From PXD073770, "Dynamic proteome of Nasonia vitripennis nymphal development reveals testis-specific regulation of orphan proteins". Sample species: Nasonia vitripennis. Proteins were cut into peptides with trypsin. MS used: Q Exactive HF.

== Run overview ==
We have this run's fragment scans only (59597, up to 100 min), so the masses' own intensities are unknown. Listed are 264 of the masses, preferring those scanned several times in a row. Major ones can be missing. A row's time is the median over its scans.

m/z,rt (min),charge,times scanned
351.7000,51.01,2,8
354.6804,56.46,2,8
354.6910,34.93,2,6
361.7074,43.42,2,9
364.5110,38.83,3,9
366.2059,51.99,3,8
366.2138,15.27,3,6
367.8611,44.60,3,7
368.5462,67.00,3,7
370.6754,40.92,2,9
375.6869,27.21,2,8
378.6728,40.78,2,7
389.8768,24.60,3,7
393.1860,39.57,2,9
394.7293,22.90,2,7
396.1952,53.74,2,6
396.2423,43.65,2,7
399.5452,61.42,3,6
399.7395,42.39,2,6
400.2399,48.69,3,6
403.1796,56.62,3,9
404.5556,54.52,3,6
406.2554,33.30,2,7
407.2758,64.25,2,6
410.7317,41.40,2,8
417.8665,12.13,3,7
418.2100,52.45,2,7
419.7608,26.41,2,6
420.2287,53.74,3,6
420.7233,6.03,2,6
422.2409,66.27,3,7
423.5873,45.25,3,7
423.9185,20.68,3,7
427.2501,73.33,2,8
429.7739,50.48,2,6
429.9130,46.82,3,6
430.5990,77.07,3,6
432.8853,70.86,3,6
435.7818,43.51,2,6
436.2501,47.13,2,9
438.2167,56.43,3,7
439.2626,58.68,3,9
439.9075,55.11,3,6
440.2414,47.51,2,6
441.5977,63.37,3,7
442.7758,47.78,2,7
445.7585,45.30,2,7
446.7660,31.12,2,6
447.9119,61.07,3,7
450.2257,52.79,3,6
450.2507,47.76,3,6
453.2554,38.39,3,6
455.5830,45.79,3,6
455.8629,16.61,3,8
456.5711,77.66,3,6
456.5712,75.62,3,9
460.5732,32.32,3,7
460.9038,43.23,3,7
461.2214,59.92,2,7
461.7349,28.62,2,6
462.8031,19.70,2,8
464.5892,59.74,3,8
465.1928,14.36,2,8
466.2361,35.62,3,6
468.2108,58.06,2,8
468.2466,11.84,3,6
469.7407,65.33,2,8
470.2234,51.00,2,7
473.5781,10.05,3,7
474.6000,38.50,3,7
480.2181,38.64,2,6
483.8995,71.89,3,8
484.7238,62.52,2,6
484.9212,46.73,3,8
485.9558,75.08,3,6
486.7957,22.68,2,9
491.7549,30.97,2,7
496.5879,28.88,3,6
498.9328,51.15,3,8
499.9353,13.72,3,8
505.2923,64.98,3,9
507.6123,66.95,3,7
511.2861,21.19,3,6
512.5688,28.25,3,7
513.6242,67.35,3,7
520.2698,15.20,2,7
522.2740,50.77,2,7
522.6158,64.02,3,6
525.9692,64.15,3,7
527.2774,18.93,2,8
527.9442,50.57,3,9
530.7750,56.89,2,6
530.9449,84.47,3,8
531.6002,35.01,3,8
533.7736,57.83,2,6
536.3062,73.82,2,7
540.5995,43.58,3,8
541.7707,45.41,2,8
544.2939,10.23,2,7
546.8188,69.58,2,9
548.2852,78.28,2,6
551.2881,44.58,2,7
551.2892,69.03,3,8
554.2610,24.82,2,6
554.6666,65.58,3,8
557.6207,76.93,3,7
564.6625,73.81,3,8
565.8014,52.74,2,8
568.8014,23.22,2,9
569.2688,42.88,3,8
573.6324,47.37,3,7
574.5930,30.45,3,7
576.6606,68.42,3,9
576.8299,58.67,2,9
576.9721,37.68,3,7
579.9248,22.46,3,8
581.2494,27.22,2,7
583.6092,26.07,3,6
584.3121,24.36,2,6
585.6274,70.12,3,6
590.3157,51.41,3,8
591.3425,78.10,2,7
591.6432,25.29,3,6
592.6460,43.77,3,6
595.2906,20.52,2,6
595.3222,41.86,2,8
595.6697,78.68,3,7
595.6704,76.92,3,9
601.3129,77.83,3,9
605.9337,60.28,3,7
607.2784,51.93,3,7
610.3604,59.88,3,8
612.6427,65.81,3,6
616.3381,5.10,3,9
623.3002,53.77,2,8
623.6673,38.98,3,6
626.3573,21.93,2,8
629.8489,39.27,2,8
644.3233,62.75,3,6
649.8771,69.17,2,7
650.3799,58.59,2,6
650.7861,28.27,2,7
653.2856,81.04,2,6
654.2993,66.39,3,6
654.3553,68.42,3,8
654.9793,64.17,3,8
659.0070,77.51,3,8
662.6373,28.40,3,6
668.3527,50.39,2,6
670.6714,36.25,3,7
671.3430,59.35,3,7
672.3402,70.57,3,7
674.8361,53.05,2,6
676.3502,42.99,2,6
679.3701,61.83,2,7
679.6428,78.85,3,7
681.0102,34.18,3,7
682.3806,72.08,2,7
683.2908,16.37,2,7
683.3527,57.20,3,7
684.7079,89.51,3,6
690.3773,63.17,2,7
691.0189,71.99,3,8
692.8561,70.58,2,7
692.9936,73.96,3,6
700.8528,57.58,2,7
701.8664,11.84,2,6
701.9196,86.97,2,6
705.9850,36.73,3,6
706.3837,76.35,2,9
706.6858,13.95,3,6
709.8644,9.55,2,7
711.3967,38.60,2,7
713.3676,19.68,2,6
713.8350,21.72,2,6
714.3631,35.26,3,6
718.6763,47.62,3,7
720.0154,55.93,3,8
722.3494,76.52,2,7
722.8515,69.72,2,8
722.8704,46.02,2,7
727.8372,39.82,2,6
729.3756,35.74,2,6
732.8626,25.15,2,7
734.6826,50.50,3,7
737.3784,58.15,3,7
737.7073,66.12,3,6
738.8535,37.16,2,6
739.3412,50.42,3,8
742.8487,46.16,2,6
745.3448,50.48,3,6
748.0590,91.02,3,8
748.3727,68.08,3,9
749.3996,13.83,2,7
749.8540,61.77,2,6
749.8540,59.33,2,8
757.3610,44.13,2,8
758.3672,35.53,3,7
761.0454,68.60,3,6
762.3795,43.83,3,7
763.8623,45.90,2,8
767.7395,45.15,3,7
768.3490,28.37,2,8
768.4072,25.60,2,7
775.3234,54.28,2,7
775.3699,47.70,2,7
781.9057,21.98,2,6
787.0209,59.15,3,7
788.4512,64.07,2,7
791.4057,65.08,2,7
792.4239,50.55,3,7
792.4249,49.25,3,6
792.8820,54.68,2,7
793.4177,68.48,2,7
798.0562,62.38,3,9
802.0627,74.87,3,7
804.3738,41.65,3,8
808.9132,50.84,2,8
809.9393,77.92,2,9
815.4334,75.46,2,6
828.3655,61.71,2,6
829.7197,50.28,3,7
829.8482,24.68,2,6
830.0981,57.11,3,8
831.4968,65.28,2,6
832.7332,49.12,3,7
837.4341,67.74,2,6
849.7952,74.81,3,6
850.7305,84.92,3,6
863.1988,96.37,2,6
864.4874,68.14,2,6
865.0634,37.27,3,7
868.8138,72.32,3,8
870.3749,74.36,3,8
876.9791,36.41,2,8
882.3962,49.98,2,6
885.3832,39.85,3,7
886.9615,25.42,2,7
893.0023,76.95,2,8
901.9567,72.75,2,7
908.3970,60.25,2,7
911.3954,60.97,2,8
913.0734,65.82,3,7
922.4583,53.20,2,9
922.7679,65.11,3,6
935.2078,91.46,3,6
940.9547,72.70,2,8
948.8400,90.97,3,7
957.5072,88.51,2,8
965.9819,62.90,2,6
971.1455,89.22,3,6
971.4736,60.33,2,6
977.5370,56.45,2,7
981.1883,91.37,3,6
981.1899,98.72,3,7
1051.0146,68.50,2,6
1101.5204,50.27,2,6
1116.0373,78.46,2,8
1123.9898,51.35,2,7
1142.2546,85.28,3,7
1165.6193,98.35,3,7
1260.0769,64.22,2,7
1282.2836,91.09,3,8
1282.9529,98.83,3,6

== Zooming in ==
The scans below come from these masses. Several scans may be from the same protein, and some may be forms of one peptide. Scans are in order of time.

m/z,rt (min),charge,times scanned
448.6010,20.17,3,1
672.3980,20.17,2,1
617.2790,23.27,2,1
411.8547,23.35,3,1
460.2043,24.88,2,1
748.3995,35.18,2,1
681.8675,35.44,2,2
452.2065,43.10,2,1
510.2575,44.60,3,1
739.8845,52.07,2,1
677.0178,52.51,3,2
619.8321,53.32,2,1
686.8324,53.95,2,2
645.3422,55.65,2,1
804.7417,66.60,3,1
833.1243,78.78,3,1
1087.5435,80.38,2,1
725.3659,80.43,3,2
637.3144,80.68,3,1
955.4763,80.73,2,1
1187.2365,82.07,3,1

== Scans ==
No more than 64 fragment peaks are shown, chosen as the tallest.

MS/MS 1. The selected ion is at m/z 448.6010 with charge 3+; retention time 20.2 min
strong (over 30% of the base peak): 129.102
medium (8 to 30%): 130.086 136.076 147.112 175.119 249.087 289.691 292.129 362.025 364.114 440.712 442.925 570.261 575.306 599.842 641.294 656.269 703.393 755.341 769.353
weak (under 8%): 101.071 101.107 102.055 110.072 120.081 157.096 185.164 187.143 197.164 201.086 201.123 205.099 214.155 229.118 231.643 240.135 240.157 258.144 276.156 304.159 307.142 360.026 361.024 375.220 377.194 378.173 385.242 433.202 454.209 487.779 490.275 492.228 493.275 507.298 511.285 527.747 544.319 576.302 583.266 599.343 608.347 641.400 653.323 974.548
Assigned peaks: 147.112 y1 +K, 276.156 y2 +E, 375.220 y3 +V, 575.306 y5 +AE, 703.393 y6 +K, 974.548 y9 +SAL, 487.779 y9++, 544.319 y10++ +I, 608.347 y11++ +Q, 641.400 b6, 599.343 b11++, 129.102 y1-H2O, 130.086 y1-NH3, 258.144 y2-H2O, 599.842 y11-NH3++, 240.135 b2-NH3, 120.081 b2-H2O++, 511.285 b5-NH3, 101.107 a1, 442.925 prec-NH3+++, 385.242 internal ISAL, 101.071 immonium Q, 102.055 immonium E
Call: KQISALKAEVEK - 99%
From: Serine hydroxymethyltransferase (A0A7M6UVA2)

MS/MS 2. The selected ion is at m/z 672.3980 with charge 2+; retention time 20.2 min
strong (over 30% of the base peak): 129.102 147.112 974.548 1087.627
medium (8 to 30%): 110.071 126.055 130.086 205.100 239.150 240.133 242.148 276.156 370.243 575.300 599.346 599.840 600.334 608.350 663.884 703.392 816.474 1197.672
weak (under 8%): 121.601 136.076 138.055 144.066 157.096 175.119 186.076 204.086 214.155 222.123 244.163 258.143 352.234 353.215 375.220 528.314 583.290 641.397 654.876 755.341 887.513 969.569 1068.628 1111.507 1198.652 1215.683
The same neutral mass as scan 1, at another charge and at about the same time. Shared peaks include that scan's b11++, y1, y2, y3, y5, y6, y9 and y11++.
Assigned peaks: 147.112 y1 +K, 276.156 y2 +E, 375.220 y3 +V, 575.300 y5 +AE, 703.392 y6 +K, 816.474 y7 +L, 887.513 y8 +A, 974.548 y9 +S, 1087.627 y10 +I, 1215.683 y11 +Q, 608.350 y11++, 370.243 b3 +KQI, 528.314 b5 +SA, 641.397 b6 +L, 969.569 b9 +KAE, 1068.628 b10 +V, 1197.672 b11 +E, 599.346 b11++, 129.102 y1-H2O, 130.086 y1-NH3, 258.143 y2-H2O, 1198.652 y11-NH3, 599.840 y11-NH3++, 239.150 b2-H2O, 240.133 b2-NH3, 352.234 b3-H2O, 353.215 b3-NH3, 663.884 prec-NH3++, 214.155 internal QI-CO, 242.148 internal QI
Call: KQISALKAEVEK - 99%
From: Serine hydroxymethyltransferase (A0A7M6UVA2)

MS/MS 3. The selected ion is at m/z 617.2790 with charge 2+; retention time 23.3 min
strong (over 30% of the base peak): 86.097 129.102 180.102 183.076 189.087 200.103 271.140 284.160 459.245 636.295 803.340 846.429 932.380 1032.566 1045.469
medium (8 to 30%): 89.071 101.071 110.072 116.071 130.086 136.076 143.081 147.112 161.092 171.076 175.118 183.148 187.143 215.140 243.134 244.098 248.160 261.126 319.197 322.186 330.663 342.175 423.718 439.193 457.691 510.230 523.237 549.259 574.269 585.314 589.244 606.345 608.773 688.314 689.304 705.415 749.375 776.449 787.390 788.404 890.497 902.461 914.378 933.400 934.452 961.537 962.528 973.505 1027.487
Assigned peaks: 175.118 y1 +R, 322.186 y2 +F, 459.245 y3 +H, 574.269 y4 +D, 689.304 y5 +D, 803.340 y6 +N, 932.380 y7 +E, 1045.469 y8 +L, 523.237 y8++, 189.087 b2 +ST, 914.378 y7-H2O, 457.691 y7-H2O++, 171.076 b2-H2O, 284.160 b3-H2O, 161.092 a2, 86.097 immonium L/I, 110.072 immonium H
Call: STLENDDHFR - 99%
From: Serine hydroxymethyltransferase (A0A7M6UVA2)
Likely also present: AQAANAVSTVATK (2+), giving 147.112 y1, 200.103 b2, 248.160 y2, 271.140 b3, 319.197 y3, 342.175 b4, 606.345 y6, 705.415 y7, 776.449 y8, 890.497 y9, 1032.566 y11

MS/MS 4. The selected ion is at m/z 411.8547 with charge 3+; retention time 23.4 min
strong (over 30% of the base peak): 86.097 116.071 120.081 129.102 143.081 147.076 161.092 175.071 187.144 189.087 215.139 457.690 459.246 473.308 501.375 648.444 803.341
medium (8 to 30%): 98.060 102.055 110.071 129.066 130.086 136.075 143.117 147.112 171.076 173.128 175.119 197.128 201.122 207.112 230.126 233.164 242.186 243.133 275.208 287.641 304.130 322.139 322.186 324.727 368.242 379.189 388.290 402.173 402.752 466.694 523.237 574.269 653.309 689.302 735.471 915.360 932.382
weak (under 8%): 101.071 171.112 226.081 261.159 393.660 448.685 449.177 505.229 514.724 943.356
Same neutral mass as scan 3, in a different charge state and at about the same time. The peaks in common include scan 3's y1, y2, y3, y4, y5, y6, y7 and y8++.
Assigned peaks: 175.119 y1 +R, 322.186 y2 +F, 459.246 y3 +H, 230.126 y3++, 574.269 y4 +D, 287.641 y4++, 689.302 y5 +D, 803.341 y6 +N, 402.173 y6++, 932.382 y7 +E, 466.694 y7++, 523.237 y8++ +L, 189.087 b2 +ST, 393.660 y6-NH3++, 915.360 y7-NH3, 457.690 y7-H2O++, 514.724 y8-NH3++, 171.076 b2-H2O, 161.092 a2, 187.144 internal TL-CO, 197.128 internal TL-H2O, 215.139 internal TL, 243.133 internal LE, 86.097 immonium L/I, 102.055 immonium E, 110.071 immonium H, 120.081 immonium F
Call: STLENDDHFR - 99%
From: Serine hydroxymethyltransferase (A0A7M6UVA2)
Likely also present: SSFILKK (2+), giving 147.112 y1, 175.071 b2, 275.208 y2, 322.139 b3, 388.290 y3, 501.375 y4, 648.444 y5, 735.471 y6

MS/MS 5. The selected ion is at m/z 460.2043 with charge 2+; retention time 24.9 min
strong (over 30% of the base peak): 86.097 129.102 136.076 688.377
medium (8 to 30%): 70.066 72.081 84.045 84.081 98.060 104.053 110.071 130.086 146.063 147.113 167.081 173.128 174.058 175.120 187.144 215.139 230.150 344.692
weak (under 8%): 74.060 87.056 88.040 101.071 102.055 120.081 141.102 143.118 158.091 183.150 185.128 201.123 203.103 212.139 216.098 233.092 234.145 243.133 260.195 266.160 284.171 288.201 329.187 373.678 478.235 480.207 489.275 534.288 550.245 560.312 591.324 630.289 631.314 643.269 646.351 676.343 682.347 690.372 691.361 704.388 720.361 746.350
Assigned peaks: 147.113 y1 +K, 284.171 y2 +H, 746.350 y6, 373.678 y6++, 174.058 b1 +(+42.01)-M, 129.102 y1-H2O, 130.086 y1-NH3, 266.160 y2-H2O, 682.347 y6-CH4SO, 146.063 a1, 84.081 immonium K-NH3, 86.097 immonium L/I, 88.040 immonium D, 104.053 immonium M, 110.071 immonium H
Call: (+42.01)-MDSM(+15.99)IHK - 99%
From: Serine hydroxymethyltransferase (A0A7M6UVA2)

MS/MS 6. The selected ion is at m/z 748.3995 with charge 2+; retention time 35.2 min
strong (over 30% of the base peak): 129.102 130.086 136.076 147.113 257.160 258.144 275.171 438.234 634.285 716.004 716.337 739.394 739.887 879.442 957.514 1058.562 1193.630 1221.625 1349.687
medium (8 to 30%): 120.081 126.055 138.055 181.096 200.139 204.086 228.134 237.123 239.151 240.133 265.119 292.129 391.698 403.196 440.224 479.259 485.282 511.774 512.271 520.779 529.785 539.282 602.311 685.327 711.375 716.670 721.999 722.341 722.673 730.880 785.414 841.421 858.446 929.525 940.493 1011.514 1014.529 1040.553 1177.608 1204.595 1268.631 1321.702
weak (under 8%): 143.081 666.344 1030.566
Assigned peaks: 147.113 y1 +K, 275.171 y2 +Q, 438.234 y3 +Y, 539.282 y4 +T, 785.414 y6 +FV, 1011.514 y8 +PE, 228.134 b2 +QV, 485.282 b4 +TR, 711.375 b6 +PE, 858.446 b7 +F, 957.514 b8 +V, 479.259 b8++, 1058.562 b9 +T, 529.785 b9++, 1221.625 b10 +Y, 1349.687 b11 +Q, 129.102 y1-H2O, 130.086 y1-NH3, 257.160 y2-H2O, 258.144 y2-NH3, 841.421 b7-NH3, 940.493 b8-NH3, 1040.553 b9-H2O, 520.779 b9-H2O++, 1204.595 b10-NH3, 602.311 b10-H2O++, 666.344 b11-H2O++, 200.139 a2, 929.525 a8, 1030.566 a9, 1193.630 a10, 739.394 prec-H2O++, 739.887 prec-NH3++, 237.123 internal TY-CO, 265.119 internal TY, 292.129 internal YQ, 120.081 immonium F, 136.076 immonium Y
Call: QVTRPEFVTYQK - 99%
From: Serine hydroxymethyltransferase (A0A7M6UVA2)

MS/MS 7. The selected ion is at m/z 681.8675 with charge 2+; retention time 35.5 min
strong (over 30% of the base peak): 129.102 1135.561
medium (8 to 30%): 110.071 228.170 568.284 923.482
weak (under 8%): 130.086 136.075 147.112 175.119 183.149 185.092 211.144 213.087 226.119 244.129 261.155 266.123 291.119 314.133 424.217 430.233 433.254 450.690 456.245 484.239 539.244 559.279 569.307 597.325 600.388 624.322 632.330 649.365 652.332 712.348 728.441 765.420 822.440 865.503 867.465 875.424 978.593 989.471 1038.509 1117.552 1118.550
Assigned peaks: 147.112 y1 +K, 261.155 y2 +N, 424.217 y3 +Y, 539.244 y4 +D, 652.332 y5 +I, 765.420 y6 +L, 822.440 y7 +G, 923.482 y8 +T, 1038.509 y9 +D, 1135.561 y10 +P, 568.284 y10++, 632.330 y11++ +K, 228.170 b2 +VK, 129.102 y1-H2O, 130.086 y1-NH3, 244.129 y2-NH3, 1117.552 y10-H2O, 559.279 y10-H2O++, 211.144 b2-NH3, 185.092 internal PD-CO, 213.087 internal PD, 314.133 internal PDT, 484.239 internal PDTGL, 597.325 internal PDTGLI, 136.075 immonium Y, 1118.550 y10-H2O isotope
Call: VKPDTGLIDYNK - 99%
From: Serine hydroxymethyltransferase (A0A7M6UVA2)

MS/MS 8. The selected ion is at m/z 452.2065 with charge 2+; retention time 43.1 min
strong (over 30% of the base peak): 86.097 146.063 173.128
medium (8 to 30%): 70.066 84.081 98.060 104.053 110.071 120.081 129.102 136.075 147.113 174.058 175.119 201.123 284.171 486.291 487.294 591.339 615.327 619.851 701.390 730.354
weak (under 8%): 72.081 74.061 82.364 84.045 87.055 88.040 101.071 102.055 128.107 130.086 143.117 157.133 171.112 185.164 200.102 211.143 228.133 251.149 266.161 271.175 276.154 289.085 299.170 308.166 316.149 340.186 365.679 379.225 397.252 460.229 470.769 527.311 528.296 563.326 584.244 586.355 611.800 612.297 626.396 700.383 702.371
Relative to scan 5, this peptide measures about 16.00 Da lighter. The peaks in common include that scan's b1, y1 and y2. Moved by the same mass, divided by the ion's charge: that scan's y6 to 730.354, y6++ to 365.679.
Assigned peaks: 147.113 y1 +K, 284.171 y2 +H, 397.252 y3 +I, 528.296 y4 +M, 615.327 y5 +S, 308.166 y5++, 730.354 y6 +D, 365.679 y6++, 174.058 b1 +(+42.01)-M, 289.085 b2 +D, 129.102 y1-H2O, 130.086 y1-NH3, 266.161 y2-H2O, 146.063 a1, 251.149 internal IH, 84.081 immonium K-NH3, 86.097 immonium L/I, 88.040 immonium D, 104.053 immonium M, 110.071 immonium H
Call: (+42.01)-MDSMIHK - 99%
From: Serine hydroxymethyltransferase (A0A7M6UVA2)

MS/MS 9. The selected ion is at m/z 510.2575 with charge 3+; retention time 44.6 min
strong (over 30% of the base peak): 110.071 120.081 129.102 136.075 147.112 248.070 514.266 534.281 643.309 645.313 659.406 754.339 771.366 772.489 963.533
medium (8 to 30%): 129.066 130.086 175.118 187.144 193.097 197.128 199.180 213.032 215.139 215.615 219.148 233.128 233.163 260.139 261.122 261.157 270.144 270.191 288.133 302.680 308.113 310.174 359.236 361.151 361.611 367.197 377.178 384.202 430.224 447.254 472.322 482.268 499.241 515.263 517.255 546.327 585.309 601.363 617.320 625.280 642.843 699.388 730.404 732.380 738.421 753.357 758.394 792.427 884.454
Assigned peaks: 147.112 y1 +K, 310.174 y2 +Y, 367.197 y3 +G, 514.266 y4 +F, 643.309 y5 +E, 771.366 y6 +Q, 884.454 y7 +L, 270.191 b2 +RL, 430.224 b3 +C(+57.02), 215.615 b3++, 517.255 b4 +S, 645.313 b5 +Q, 758.394 b6 +L, 129.102 y1-H2O, 130.086 y1-NH3, 753.357 y6-H2O, 754.339 y6-NH3, 377.178 y6-H2O++, 499.241 b4-H2O, 617.320 a5, 730.404 a6, 248.070 internal C(+57.02)S, 361.151 internal LC(+57.02)S, 120.081 immonium F, 136.075 immonium Y
Call: RLC(+57.02)SQLQEFGYK - 99%
From: Serine hydroxymethyltransferase (A0A7M6UVA2)

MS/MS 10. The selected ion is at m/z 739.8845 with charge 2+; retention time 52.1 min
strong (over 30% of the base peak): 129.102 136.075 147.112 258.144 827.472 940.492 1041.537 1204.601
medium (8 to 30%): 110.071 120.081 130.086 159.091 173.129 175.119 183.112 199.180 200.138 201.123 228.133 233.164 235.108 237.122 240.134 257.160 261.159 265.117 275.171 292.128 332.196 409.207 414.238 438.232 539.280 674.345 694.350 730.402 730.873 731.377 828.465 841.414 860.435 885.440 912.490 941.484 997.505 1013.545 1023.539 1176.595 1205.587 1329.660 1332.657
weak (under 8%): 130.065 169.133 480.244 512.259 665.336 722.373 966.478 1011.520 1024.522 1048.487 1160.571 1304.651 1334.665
Relative to scan 6, this peptide measures about 17.03 Da lighter. Shared peaks include that scan's y1, y2, y3, y4 and y8. Shifted by that mass: scan 6's b6 to 694.350, b7 to 841.414, b8 to 940.492, b9 to 1041.537, b10 to 1204.601.
Assigned peaks: 147.112 y1 +K, 275.171 y2 +Q, 438.232 y3 +Y, 539.280 y4 +T, 1011.520 y8, 694.350 b6, 841.414 b7 +F, 940.492 b8 +V, 1041.537 b9 +T, 1204.601 b10 +Y, 1332.657 b11 +Q, 129.102 y1-H2O, 130.086 y1-NH3, 257.160 y2-H2O, 258.144 y2-NH3, 1023.539 b9-H2O, 1024.522 b9-NH3, 512.259 b9-H2O++, 183.112 a2, 912.490 a8, 1013.545 a9, 1176.595 a10, 730.873 prec-H2O++, 731.377 prec-NH3++, 173.129 internal VT-CO, 201.123 internal VT, 237.122 internal TY-CO, 265.117 internal TY, 292.128 internal YQ, 120.081 immonium F, 136.075 immonium Y
Call: (-17.03)-QVTRPEFVTYQK - 99%
From: Serine hydroxymethyltransferase (A0A7M6UVA2)

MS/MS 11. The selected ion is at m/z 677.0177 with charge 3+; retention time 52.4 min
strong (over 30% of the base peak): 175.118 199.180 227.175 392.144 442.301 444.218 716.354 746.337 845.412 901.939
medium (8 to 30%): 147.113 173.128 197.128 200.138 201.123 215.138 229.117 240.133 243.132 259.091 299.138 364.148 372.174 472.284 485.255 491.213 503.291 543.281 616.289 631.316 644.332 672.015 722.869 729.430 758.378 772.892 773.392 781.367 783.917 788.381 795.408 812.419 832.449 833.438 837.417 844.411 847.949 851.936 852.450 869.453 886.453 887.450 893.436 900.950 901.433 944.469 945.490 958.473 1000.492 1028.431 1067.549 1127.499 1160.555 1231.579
Assigned peaks: 175.118 y1 +R, 444.218 y4 +PGD, 543.281 y5 +V, 644.332 y6 +T, 758.378 y7 +N, 1160.555 y10 +C(+57.02)NK, 1231.579 y11 +A, 616.289 y11++, 716.354 y13++ +SI, 772.892 y14++ +I, 837.417 y15++ +E, 901.939 y16++ +E, 958.473 y17++ +L, 227.175 b2 +IL, 485.255 b4 +EE, 869.453 y8-NH3, 893.436 y16-NH3++, 833.438 b15-NH3++, 199.180 a2, 173.128 internal IS-CO, 197.128 internal VP, 201.123 internal IS, 215.138 internal LE-CO, 243.132 internal LE, 259.091 internal EE, 372.174 internal LEE, 773.392 y14++ isotope
Call: ILEEISIAC(+57.02)NKNTVPGDR - 99%
From: Serine hydroxymethyltransferase (A0A7M6UVA2)

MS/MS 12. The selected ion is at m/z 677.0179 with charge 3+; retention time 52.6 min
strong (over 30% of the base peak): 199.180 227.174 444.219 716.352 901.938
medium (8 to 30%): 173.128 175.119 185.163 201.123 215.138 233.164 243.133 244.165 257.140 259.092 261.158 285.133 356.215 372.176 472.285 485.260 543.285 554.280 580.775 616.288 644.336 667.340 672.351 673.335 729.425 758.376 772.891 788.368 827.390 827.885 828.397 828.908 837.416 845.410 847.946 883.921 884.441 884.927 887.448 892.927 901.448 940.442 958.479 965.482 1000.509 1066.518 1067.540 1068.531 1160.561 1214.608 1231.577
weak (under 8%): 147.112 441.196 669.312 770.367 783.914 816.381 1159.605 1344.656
The same precursor as scan 11 and at about the same time. Shared peaks include scan 11's y10, y11, y11++, y13++, y14++, y15++, y16++ and y17++.
Assigned peaks: 175.119 y1 +R, 444.219 y4 +PGD, 543.285 y5 +V, 644.336 y6 +T, 758.376 y7 +N, 1000.509 y9 +NK, 1160.561 y10 +C(+57.02), 580.775 y10++, 1231.577 y11 +A, 616.288 y11++, 1344.656 y12 +I, 716.352 y13++ +S, 772.891 y14++ +I, 837.416 y15++ +E, 901.938 y16++ +E, 958.479 y17++ +L, 227.174 b2 +IL, 356.215 b3 +E, 485.260 b4 +E, 828.397 y15-H2O++, 828.908 y15-NH3++, 892.927 y16-H2O++, 199.180 a2, 173.128 internal IS-CO, 201.123 internal IS, 215.138 internal LE-CO, 243.133 internal LE, 259.092 internal EE, 372.176 internal LEE
Call: ILEEISIAC(+57.02)NKNTVPGDR - 99%
From: Serine hydroxymethyltransferase (A0A7M6UVA2)

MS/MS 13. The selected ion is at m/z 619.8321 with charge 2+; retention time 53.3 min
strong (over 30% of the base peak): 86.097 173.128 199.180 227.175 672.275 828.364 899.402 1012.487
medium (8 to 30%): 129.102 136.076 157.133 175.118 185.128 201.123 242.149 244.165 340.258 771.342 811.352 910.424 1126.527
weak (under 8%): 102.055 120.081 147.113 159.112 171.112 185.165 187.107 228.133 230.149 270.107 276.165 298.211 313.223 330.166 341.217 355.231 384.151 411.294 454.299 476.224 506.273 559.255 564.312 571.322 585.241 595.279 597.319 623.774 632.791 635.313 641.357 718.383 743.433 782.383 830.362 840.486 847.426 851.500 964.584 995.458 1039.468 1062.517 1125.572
Assigned peaks: 175.118 y1 +R, 585.241 y4 +C(+57.02)YS, 672.275 y5 +S, 771.342 y6 +V, 828.364 y7 +G, 899.402 y8 +A, 1012.487 y9 +I, 1125.572 y10 +I, 227.175 b2 +II, 340.258 b3 +I, 411.294 b4 +A, 995.458 y9-NH3, 199.180 a2, 157.133 internal IA-CO, 159.112 internal VS-CO, 185.128 internal IA, 187.107 internal VS, 228.133 internal AGV, 242.149 internal IAG, 298.211 internal IIA, 341.217 internal IAGV, 355.231 internal IIAG, 86.097 immonium L/I, 136.076 immonium Y
Call: IIIAGVSC(+57.02)YSR - 99%
From: Serine hydroxymethyltransferase (A0A7M6UVA2)

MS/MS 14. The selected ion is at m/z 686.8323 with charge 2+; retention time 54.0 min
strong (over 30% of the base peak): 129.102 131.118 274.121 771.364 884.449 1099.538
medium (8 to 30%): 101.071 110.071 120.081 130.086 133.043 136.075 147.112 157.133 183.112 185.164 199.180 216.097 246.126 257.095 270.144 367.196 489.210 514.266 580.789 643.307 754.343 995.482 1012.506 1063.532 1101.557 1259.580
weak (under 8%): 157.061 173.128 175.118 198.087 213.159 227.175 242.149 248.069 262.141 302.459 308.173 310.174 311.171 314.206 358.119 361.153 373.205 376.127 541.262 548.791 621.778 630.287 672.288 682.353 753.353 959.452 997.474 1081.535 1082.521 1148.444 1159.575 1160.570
Against scan 9, the neutral mass is about 156.10 Da lighter. Recurring here: that scan's y1, y2, y3, y4, y5, y6 and y7. Moved by the same mass: that scan's b3 to 274.121 (b2 here), b4 to 361.153 (b3 here), b5 to 489.210 (b4 here).
Assigned peaks: 147.112 y1 +K, 310.174 y2 +Y, 367.196 y3 +G, 514.266 y4 +F, 643.307 y5 +E, 771.364 y6 +Q, 884.449 y7 +L, 1012.506 y8 +Q, 1099.538 y9 +S, 1259.580 y10 +C(+57.02), 630.287 y10++, 274.121 b2 +LC(+57.02), 361.153 b3 +S, 489.210 b4 +Q, 129.102 y1-H2O, 130.086 y1-NH3, 753.353 y6-H2O, 754.343 y6-NH3, 995.482 y8-NH3, 1081.535 y9-H2O, 1082.521 y9-NH3, 541.262 y9-H2O++, 621.778 y10-NH3++, 246.126 a2, 198.087 internal SQ-H2O, 216.097 internal SQ, 242.149 internal QL, 248.069 internal C(+57.02)S, 358.119 internal C(+57.02)SQ-H2O, 376.127 internal C(+57.02)SQ, 101.071 immonium Q, 120.081 immonium F, 133.043 immonium C(cam), 136.075 immonium Y
Call: LC(+57.02)SQLQEFGYK - 99%
From: Serine hydroxymethyltransferase (A0A7M6UVA2)

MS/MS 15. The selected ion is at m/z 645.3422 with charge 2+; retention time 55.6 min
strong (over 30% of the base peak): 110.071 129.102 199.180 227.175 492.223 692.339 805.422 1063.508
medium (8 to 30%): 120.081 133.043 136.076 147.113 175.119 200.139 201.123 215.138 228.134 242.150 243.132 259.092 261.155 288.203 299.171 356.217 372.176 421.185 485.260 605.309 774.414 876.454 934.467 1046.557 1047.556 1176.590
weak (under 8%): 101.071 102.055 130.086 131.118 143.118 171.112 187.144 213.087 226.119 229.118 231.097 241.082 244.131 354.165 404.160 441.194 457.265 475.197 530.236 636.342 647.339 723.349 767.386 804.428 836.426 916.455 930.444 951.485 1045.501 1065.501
Compared with scan 11, the neutral mass is about 739.36 Da lighter. Recurring here: scan 11's b2 and b4. Moved by the same mass: that scan's y10 to 421.185 (y3 here), y11 to 492.223 (y4 here).
Assigned peaks: 147.113 y1 +K, 261.155 y2 +N, 421.185 y3 +C(+57.02), 492.223 y4 +A, 605.309 y5 +I, 692.339 y6 +S, 805.422 y7 +I, 934.467 y8 +E, 1063.508 y9 +E, 1176.590 y10 +L, 227.175 b2 +IL, 356.217 b3 +E, 485.260 b4 +E, 129.102 y1-H2O, 130.086 y1-NH3, 244.131 y2-NH3, 404.160 y3-NH3, 475.197 y4-NH3, 916.455 y8-H2O, 1045.501 y9-H2O, 199.180 a2, 457.265 a4, 636.342 prec-H2O++, 201.123 internal IS, 215.138 internal LE-CO, 231.097 internal EE-CO, 241.082 internal EE-H2O, 243.132 internal LE, 259.092 internal EE, 354.165 internal LEE-H2O, 372.176 internal LEE, 102.055 immonium E, 133.043 immonium C(cam)
Call: ILEEISIAC(+57.02)NK - 99%
From: Serine hydroxymethyltransferase (A0A7M6UVA2)

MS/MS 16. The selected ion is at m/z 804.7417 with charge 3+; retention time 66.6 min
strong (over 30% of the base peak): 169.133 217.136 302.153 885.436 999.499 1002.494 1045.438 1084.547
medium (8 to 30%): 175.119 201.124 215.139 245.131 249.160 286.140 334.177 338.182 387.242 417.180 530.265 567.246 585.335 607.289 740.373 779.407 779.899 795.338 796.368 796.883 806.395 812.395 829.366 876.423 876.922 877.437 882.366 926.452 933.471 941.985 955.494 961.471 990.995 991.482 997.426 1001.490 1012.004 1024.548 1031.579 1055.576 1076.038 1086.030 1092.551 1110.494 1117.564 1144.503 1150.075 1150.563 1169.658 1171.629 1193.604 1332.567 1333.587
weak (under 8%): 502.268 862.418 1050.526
Assigned peaks: 955.494 y8, 1092.551 y9 +H, 1193.604 y10 +T, 779.407 y14++, 885.436 y16++ +PD, 941.985 y17++ +L, 999.499 y18++ +D, 1084.547 y20++ +GL, 1150.075 y21++ +M, 245.131 b2 +IM, 302.153 b3 +G, 530.265 b5 +LD, 876.423 y16-H2O++, 876.922 y16-NH3++, 933.471 y17-NH3++, 990.995 y18-NH3++, 1076.038 y20-NH3++, 217.136 a2, 502.268 a5, 215.139 internal LT, 286.140 internal GLD, 417.180 internal MGLD
Call: IMGLDLPDGGHLTHGFFTNNKK - 90%
From: Serine hydroxymethyltransferase (A0A7M6UVA2)

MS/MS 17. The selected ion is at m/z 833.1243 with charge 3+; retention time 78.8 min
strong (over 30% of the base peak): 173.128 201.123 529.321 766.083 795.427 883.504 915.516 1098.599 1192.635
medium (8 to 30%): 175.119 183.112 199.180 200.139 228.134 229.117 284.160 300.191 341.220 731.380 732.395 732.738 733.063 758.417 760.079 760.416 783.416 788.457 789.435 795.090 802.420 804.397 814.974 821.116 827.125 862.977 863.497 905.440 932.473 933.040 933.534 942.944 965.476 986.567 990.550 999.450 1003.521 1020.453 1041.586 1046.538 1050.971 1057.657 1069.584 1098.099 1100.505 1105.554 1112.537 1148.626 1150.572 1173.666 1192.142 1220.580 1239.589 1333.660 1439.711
Assigned peaks: 788.457 y8, 529.321 y10++ +LR, 814.974 y15++, 883.504 y16++ +H, 933.040 y17++ +V, 990.550 y18++ +D, 1069.584 y20++ +GT, 1098.099 y21++ +G, 1148.626 y22++ +T, 766.083 y22+++, 1192.142 y23++ +S, 795.090 y23+++, 201.123 b2 +IS, 999.450 b10, 1112.537 b11 +L, 1439.711 b14 +LVD, 183.112 b2-H2O, 284.160 b3-H2O, 173.128 a2, 827.125 prec-NH3+++, 300.191 internal VSL, 795.427 y23+++ isotope, 933.534 y17++ isotope, 1098.599 y21++ isotope, 1192.635 y23++ isotope
Call: ISTGGTDVHMLLVDLRPVSLTGSK isolated at M+1 - 99%
From: Serine hydroxymethyltransferase (A0A7M6UVA2)

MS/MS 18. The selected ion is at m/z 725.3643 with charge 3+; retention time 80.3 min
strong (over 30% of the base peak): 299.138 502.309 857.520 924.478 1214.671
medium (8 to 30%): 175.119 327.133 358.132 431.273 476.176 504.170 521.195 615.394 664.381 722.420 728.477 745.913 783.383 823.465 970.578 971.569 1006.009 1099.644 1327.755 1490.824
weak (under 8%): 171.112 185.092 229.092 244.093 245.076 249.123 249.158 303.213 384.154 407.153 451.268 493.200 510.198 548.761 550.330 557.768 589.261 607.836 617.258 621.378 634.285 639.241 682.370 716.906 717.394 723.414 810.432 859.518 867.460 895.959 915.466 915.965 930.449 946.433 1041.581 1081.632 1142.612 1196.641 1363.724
Assigned peaks: 175.119 y1 +R, 303.213 y2 +K, 431.273 y3 +Q, 502.309 y4 +A, 615.394 y5 +L, 728.477 y6 +L, 857.520 y7 +E, 1099.644 y9 +EI, 550.330 y9++, 1214.671 y10 +D, 607.836 y10++, 1327.755 y11 +I, 664.381 y11++, 1490.824 y12 +Y, 745.913 y12++, 810.432 y13++ +E, 867.460 y14++ +N, 895.959 y15++ +G, 924.478 y16++ +G, 1006.009 y17++ +Y, 327.133 b2 +YY, 384.154 b3 +G, 1081.632 y9-H2O, 915.466 y16-H2O++, 915.965 y16-NH3++, 299.138 a2, 229.092 internal GGN, 244.093 internal NE, 245.076 internal DE, 407.153 internal NEY
Call: YYGGNEYIDEIELLAQKR - 99%
From: Serine hydroxymethyltransferase (A0A7M6UVA2)

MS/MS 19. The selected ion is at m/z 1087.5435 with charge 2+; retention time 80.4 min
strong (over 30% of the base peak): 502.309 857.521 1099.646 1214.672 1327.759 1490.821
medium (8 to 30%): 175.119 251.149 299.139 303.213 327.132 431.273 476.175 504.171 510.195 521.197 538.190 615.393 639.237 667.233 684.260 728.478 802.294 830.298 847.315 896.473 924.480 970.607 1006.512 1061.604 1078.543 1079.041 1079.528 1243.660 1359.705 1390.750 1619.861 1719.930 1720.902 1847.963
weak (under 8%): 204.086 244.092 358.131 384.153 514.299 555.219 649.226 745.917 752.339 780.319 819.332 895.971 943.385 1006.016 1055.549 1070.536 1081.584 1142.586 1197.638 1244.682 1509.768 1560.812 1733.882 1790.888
The same neutral mass as scan 18, in a different charge state and at about the same time. Shared peaks include scan 18's y9, y10, y11, y12, y12++, y15++, y16++ and y17++.
Assigned peaks: 175.119 y1 +R, 303.213 y2 +K, 431.273 y3 +Q, 502.309 y4 +A, 615.393 y5 +L, 728.478 y6 +L, 857.521 y7 +E, 970.607 y8 +I, 1099.646 y9 +E, 1214.672 y10 +D, 1327.759 y11 +I, 1490.821 y12 +Y, 745.917 y12++, 1619.861 y13 +E, 895.971 y15++ +GN, 1847.963 y16 +G, 924.480 y16++, 1006.016 y17++ +Y, 327.132 b2 +YY, 384.153 b3 +G, 555.219 b5 +GN, 684.260 b6 +E, 847.315 b7 +Y, 1197.638 y10-NH3, 538.190 b5-NH3, 667.233 b6-NH3, 830.298 b7-NH3, 943.385 b8-NH3, 299.139 a2, 819.332 a7, 1078.543 prec-H2O++, 1079.041 prec-NH3++, 244.092 internal NE, 896.473 y15++ isotope, 1006.512 y17++ isotope
Call: YYGGNEYIDEIELLAQKR - 99%
From: Serine hydroxymethyltransferase (A0A7M6UVA2)

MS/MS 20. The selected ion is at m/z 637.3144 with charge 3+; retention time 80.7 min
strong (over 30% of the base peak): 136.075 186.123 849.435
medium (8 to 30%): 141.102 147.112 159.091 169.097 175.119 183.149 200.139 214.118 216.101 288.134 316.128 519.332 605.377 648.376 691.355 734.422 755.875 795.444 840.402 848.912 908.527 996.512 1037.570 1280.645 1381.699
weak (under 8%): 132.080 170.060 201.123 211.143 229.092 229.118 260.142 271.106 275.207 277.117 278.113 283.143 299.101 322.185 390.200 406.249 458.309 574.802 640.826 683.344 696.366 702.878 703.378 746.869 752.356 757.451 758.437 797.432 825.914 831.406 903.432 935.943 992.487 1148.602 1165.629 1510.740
Assigned peaks: 147.112 y1 +K, 275.207 y2 +K, 406.249 y3 +M, 519.332 y4 +L, 648.376 y5 +E, 795.444 y6 +F, 908.527 y7 +L, 1037.570 y8 +E, 1165.629 y9 +Q, 1280.645 y10 +D, 640.826 y10++, 1381.699 y11 +T, 691.355 y11++, 1510.740 y12 +E, 755.875 y12++, 848.912 y13++ +W, 214.118 b2 +NV, 1148.602 y9-NH3, 574.802 y9-NH3++, 746.869 y12-H2O++, 840.402 y13-NH3++, 186.123 a2, 260.142 internal MK, 277.117 internal FE, 288.134 internal WE-CO, 316.128 internal WE, 390.200 internal ELF, 159.091 immonium W
Call: NVWETDQELFELMKK - 99%
From: Serine hydroxymethyltransferase (A0A7M6UVA2)

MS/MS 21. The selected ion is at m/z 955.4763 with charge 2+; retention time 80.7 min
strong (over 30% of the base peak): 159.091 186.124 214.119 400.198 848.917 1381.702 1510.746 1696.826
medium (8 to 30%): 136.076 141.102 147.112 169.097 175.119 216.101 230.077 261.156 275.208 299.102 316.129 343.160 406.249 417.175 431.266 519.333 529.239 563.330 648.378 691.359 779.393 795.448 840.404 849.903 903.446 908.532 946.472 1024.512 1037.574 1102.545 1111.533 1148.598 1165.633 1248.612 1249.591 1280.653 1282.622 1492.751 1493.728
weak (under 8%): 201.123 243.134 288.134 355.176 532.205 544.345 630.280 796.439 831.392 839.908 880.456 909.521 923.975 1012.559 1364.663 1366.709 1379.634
The same neutral mass as scan 20, at another charge and at about the same time. The peaks in common include that scan's y7, y8, y9, y10, y11, y11++, y12 and y13++.
Assigned peaks: 147.112 y1 +K, 275.208 y2 +K, 406.249 y3 +M, 519.333 y4 +L, 648.378 y5 +E, 795.448 y6 +F, 908.532 y7 +L, 1037.574 y8 +E, 1165.633 y9 +Q, 1280.653 y10 +D, 1381.702 y11 +T, 691.359 y11++, 1510.746 y12 +E, 1696.826 y13 +W, 848.917 y13++, 214.119 b2 +NV, 400.198 b3 +W, 529.239 b4 +E, 630.280 b5 +T, 1148.598 y9-NH3, 1364.663 y11-NH3, 1492.751 y12-H2O, 1493.728 y12-NH3, 839.908 y13-H2O++, 840.404 y13-NH3++, 186.124 a2, 946.472 prec-H2O++, 243.134 internal EL, 288.134 internal WE-CO, 316.129 internal WE, 417.175 internal WET, 532.205 internal WETD, 159.091 immonium W
Call: NVWETDQELFELMKK - 99%
From: Serine hydroxymethyltransferase (A0A7M6UVA2)

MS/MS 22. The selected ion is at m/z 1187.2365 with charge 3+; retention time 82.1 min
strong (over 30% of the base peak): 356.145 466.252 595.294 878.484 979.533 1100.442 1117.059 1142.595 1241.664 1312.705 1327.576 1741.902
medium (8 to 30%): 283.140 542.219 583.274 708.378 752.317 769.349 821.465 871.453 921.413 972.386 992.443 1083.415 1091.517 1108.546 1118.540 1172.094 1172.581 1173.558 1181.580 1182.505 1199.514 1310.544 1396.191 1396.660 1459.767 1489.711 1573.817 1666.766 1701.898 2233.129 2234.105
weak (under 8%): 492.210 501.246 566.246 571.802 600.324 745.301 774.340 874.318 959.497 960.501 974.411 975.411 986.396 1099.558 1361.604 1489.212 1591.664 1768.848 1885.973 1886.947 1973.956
Assigned peaks: 466.252 y4, 595.294 y5 +E, 708.378 y6 +I, 821.465 y7 +L, 878.484 y8 +G, 979.533 y9 +T, 1142.595 y10 +Y, 571.802 y10++, 1241.664 y11 +V, 1312.705 y12 +A, 1459.767 y13 +F, 1573.817 y14 +N, 1741.902 y16 +PA, 871.453 y16++, 1885.973 y18 +GS, 2233.129 y21 +PYS, 1117.059 y21++, 1489.212 y27++, 1666.766 y30++ +PEE, 583.274 b5, 769.349 b6 +W, 986.396 b8 +GC(+57.02), 1100.442 b9 +N, 1199.514 b10 +V, 1327.576 b11 +Q, 1108.546 y21-NH3++, 1172.094 y22-H2O++, 1172.581 y22-NH3++, 566.246 b5-NH3, 752.317 b6-NH3, 1083.415 b9-NH3, 1182.505 b10-NH3, 1310.544 b11-NH3, 283.140 internal PAN, 356.145 internal PEE, 492.210 internal PYSGS, 501.246 internal PANFA, 1489.711 y27++ isotope
Call: LNPEEWGC(+57.02)NVQPYSGSPANFAVYTGLIEPHGR - 90%
From: Serine hydroxymethyltransferase (A0A7M6UVA2)

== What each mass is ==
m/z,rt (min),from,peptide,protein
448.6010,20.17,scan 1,KQISALKAEVEK,Serine hydroxymethyltransferase (A0A7M6UVA2)
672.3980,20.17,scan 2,KQISALKAEVEK,Serine hydroxymethyltransferase (A0A7M6UVA2)
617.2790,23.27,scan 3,STLENDDHFR,Serine hydroxymethyltransferase (A0A7M6UVA2)
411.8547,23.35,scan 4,STLENDDHFR,Serine hydroxymethyltransferase (A0A7M6UVA2)
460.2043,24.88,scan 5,(+42.01)-MDSM(+15.99)IHK,Serine hydroxymethyltransferase (A0A7M6UVA2)
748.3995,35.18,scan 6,QVTRPEFVTYQK,Serine hydroxymethyltransferase (A0A7M6UVA2)
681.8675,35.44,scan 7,VKPDTGLIDYNK,Serine hydroxymethyltransferase (A0A7M6UVA2)
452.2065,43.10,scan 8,(+42.01)-MDSMIHK,Serine hydroxymethyltransferase (A0A7M6UVA2)
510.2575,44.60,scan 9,RLC(+57.02)SQLQEFGYK,Serine hydroxymethyltransferase (A0A7M6UVA2)
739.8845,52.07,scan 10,(-17.03)-QVTRPEFVTYQK,Serine hydroxymethyltransferase (A0A7M6UVA2)
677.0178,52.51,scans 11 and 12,ILEEISIAC(+57.02)NKNTVPGDR,Serine hydroxymethyltransferase (A0A7M6UVA2)
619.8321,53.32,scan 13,IIIAGVSC(+57.02)YSR,Serine hydroxymethyltransferase (A0A7M6UVA2)
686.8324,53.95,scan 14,LC(+57.02)SQLQEFGYK,Serine hydroxymethyltransferase (A0A7M6UVA2)
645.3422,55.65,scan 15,ILEEISIAC(+57.02)NK,Serine hydroxymethyltransferase (A0A7M6UVA2)
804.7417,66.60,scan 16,IMGLDLPDGGHLTHGFFTNNKK,Serine hydroxymethyltransferase (A0A7M6UVA2)
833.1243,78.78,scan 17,ISTGGTDVHMLLVDLRPVSLTGSK isolated at M+1,Serine hydroxymethyltransferase (A0A7M6UVA2)
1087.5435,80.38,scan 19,YYGGNEYIDEIELLAQKR,Serine hydroxymethyltransferase (A0A7M6UVA2)
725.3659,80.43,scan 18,YYGGNEYIDEIELLAQKR,Serine hydroxymethyltransferase (A0A7M6UVA2)
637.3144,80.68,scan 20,NVWETDQELFELMKK,Serine hydroxymethyltransferase (A0A7M6UVA2)
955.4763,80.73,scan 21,NVWETDQELFELMKK,Serine hydroxymethyltransferase (A0A7M6UVA2)
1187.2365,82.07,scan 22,LNPEEWGC(+57.02)NVQPYSGSPANFAVYTGLIEPHGR,Serine hydroxymethyltransferase (A0A7M6UVA2)

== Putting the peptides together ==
- Scans 1, 2, 3, 4, 5, 6, 7, 8, 9, 10, 11, 12, 13, 14, 15, 16, 17, 18, 19, 20, 21 and 22: 15 peptides of Serine hydroxymethyltransferase (A0A7M6UVA2). These scans cover residues 27-48, 91-108, 115-168, 183-194, 206-216, 326-337, 345-380, 384-401 and 456-477 of its 490 residues.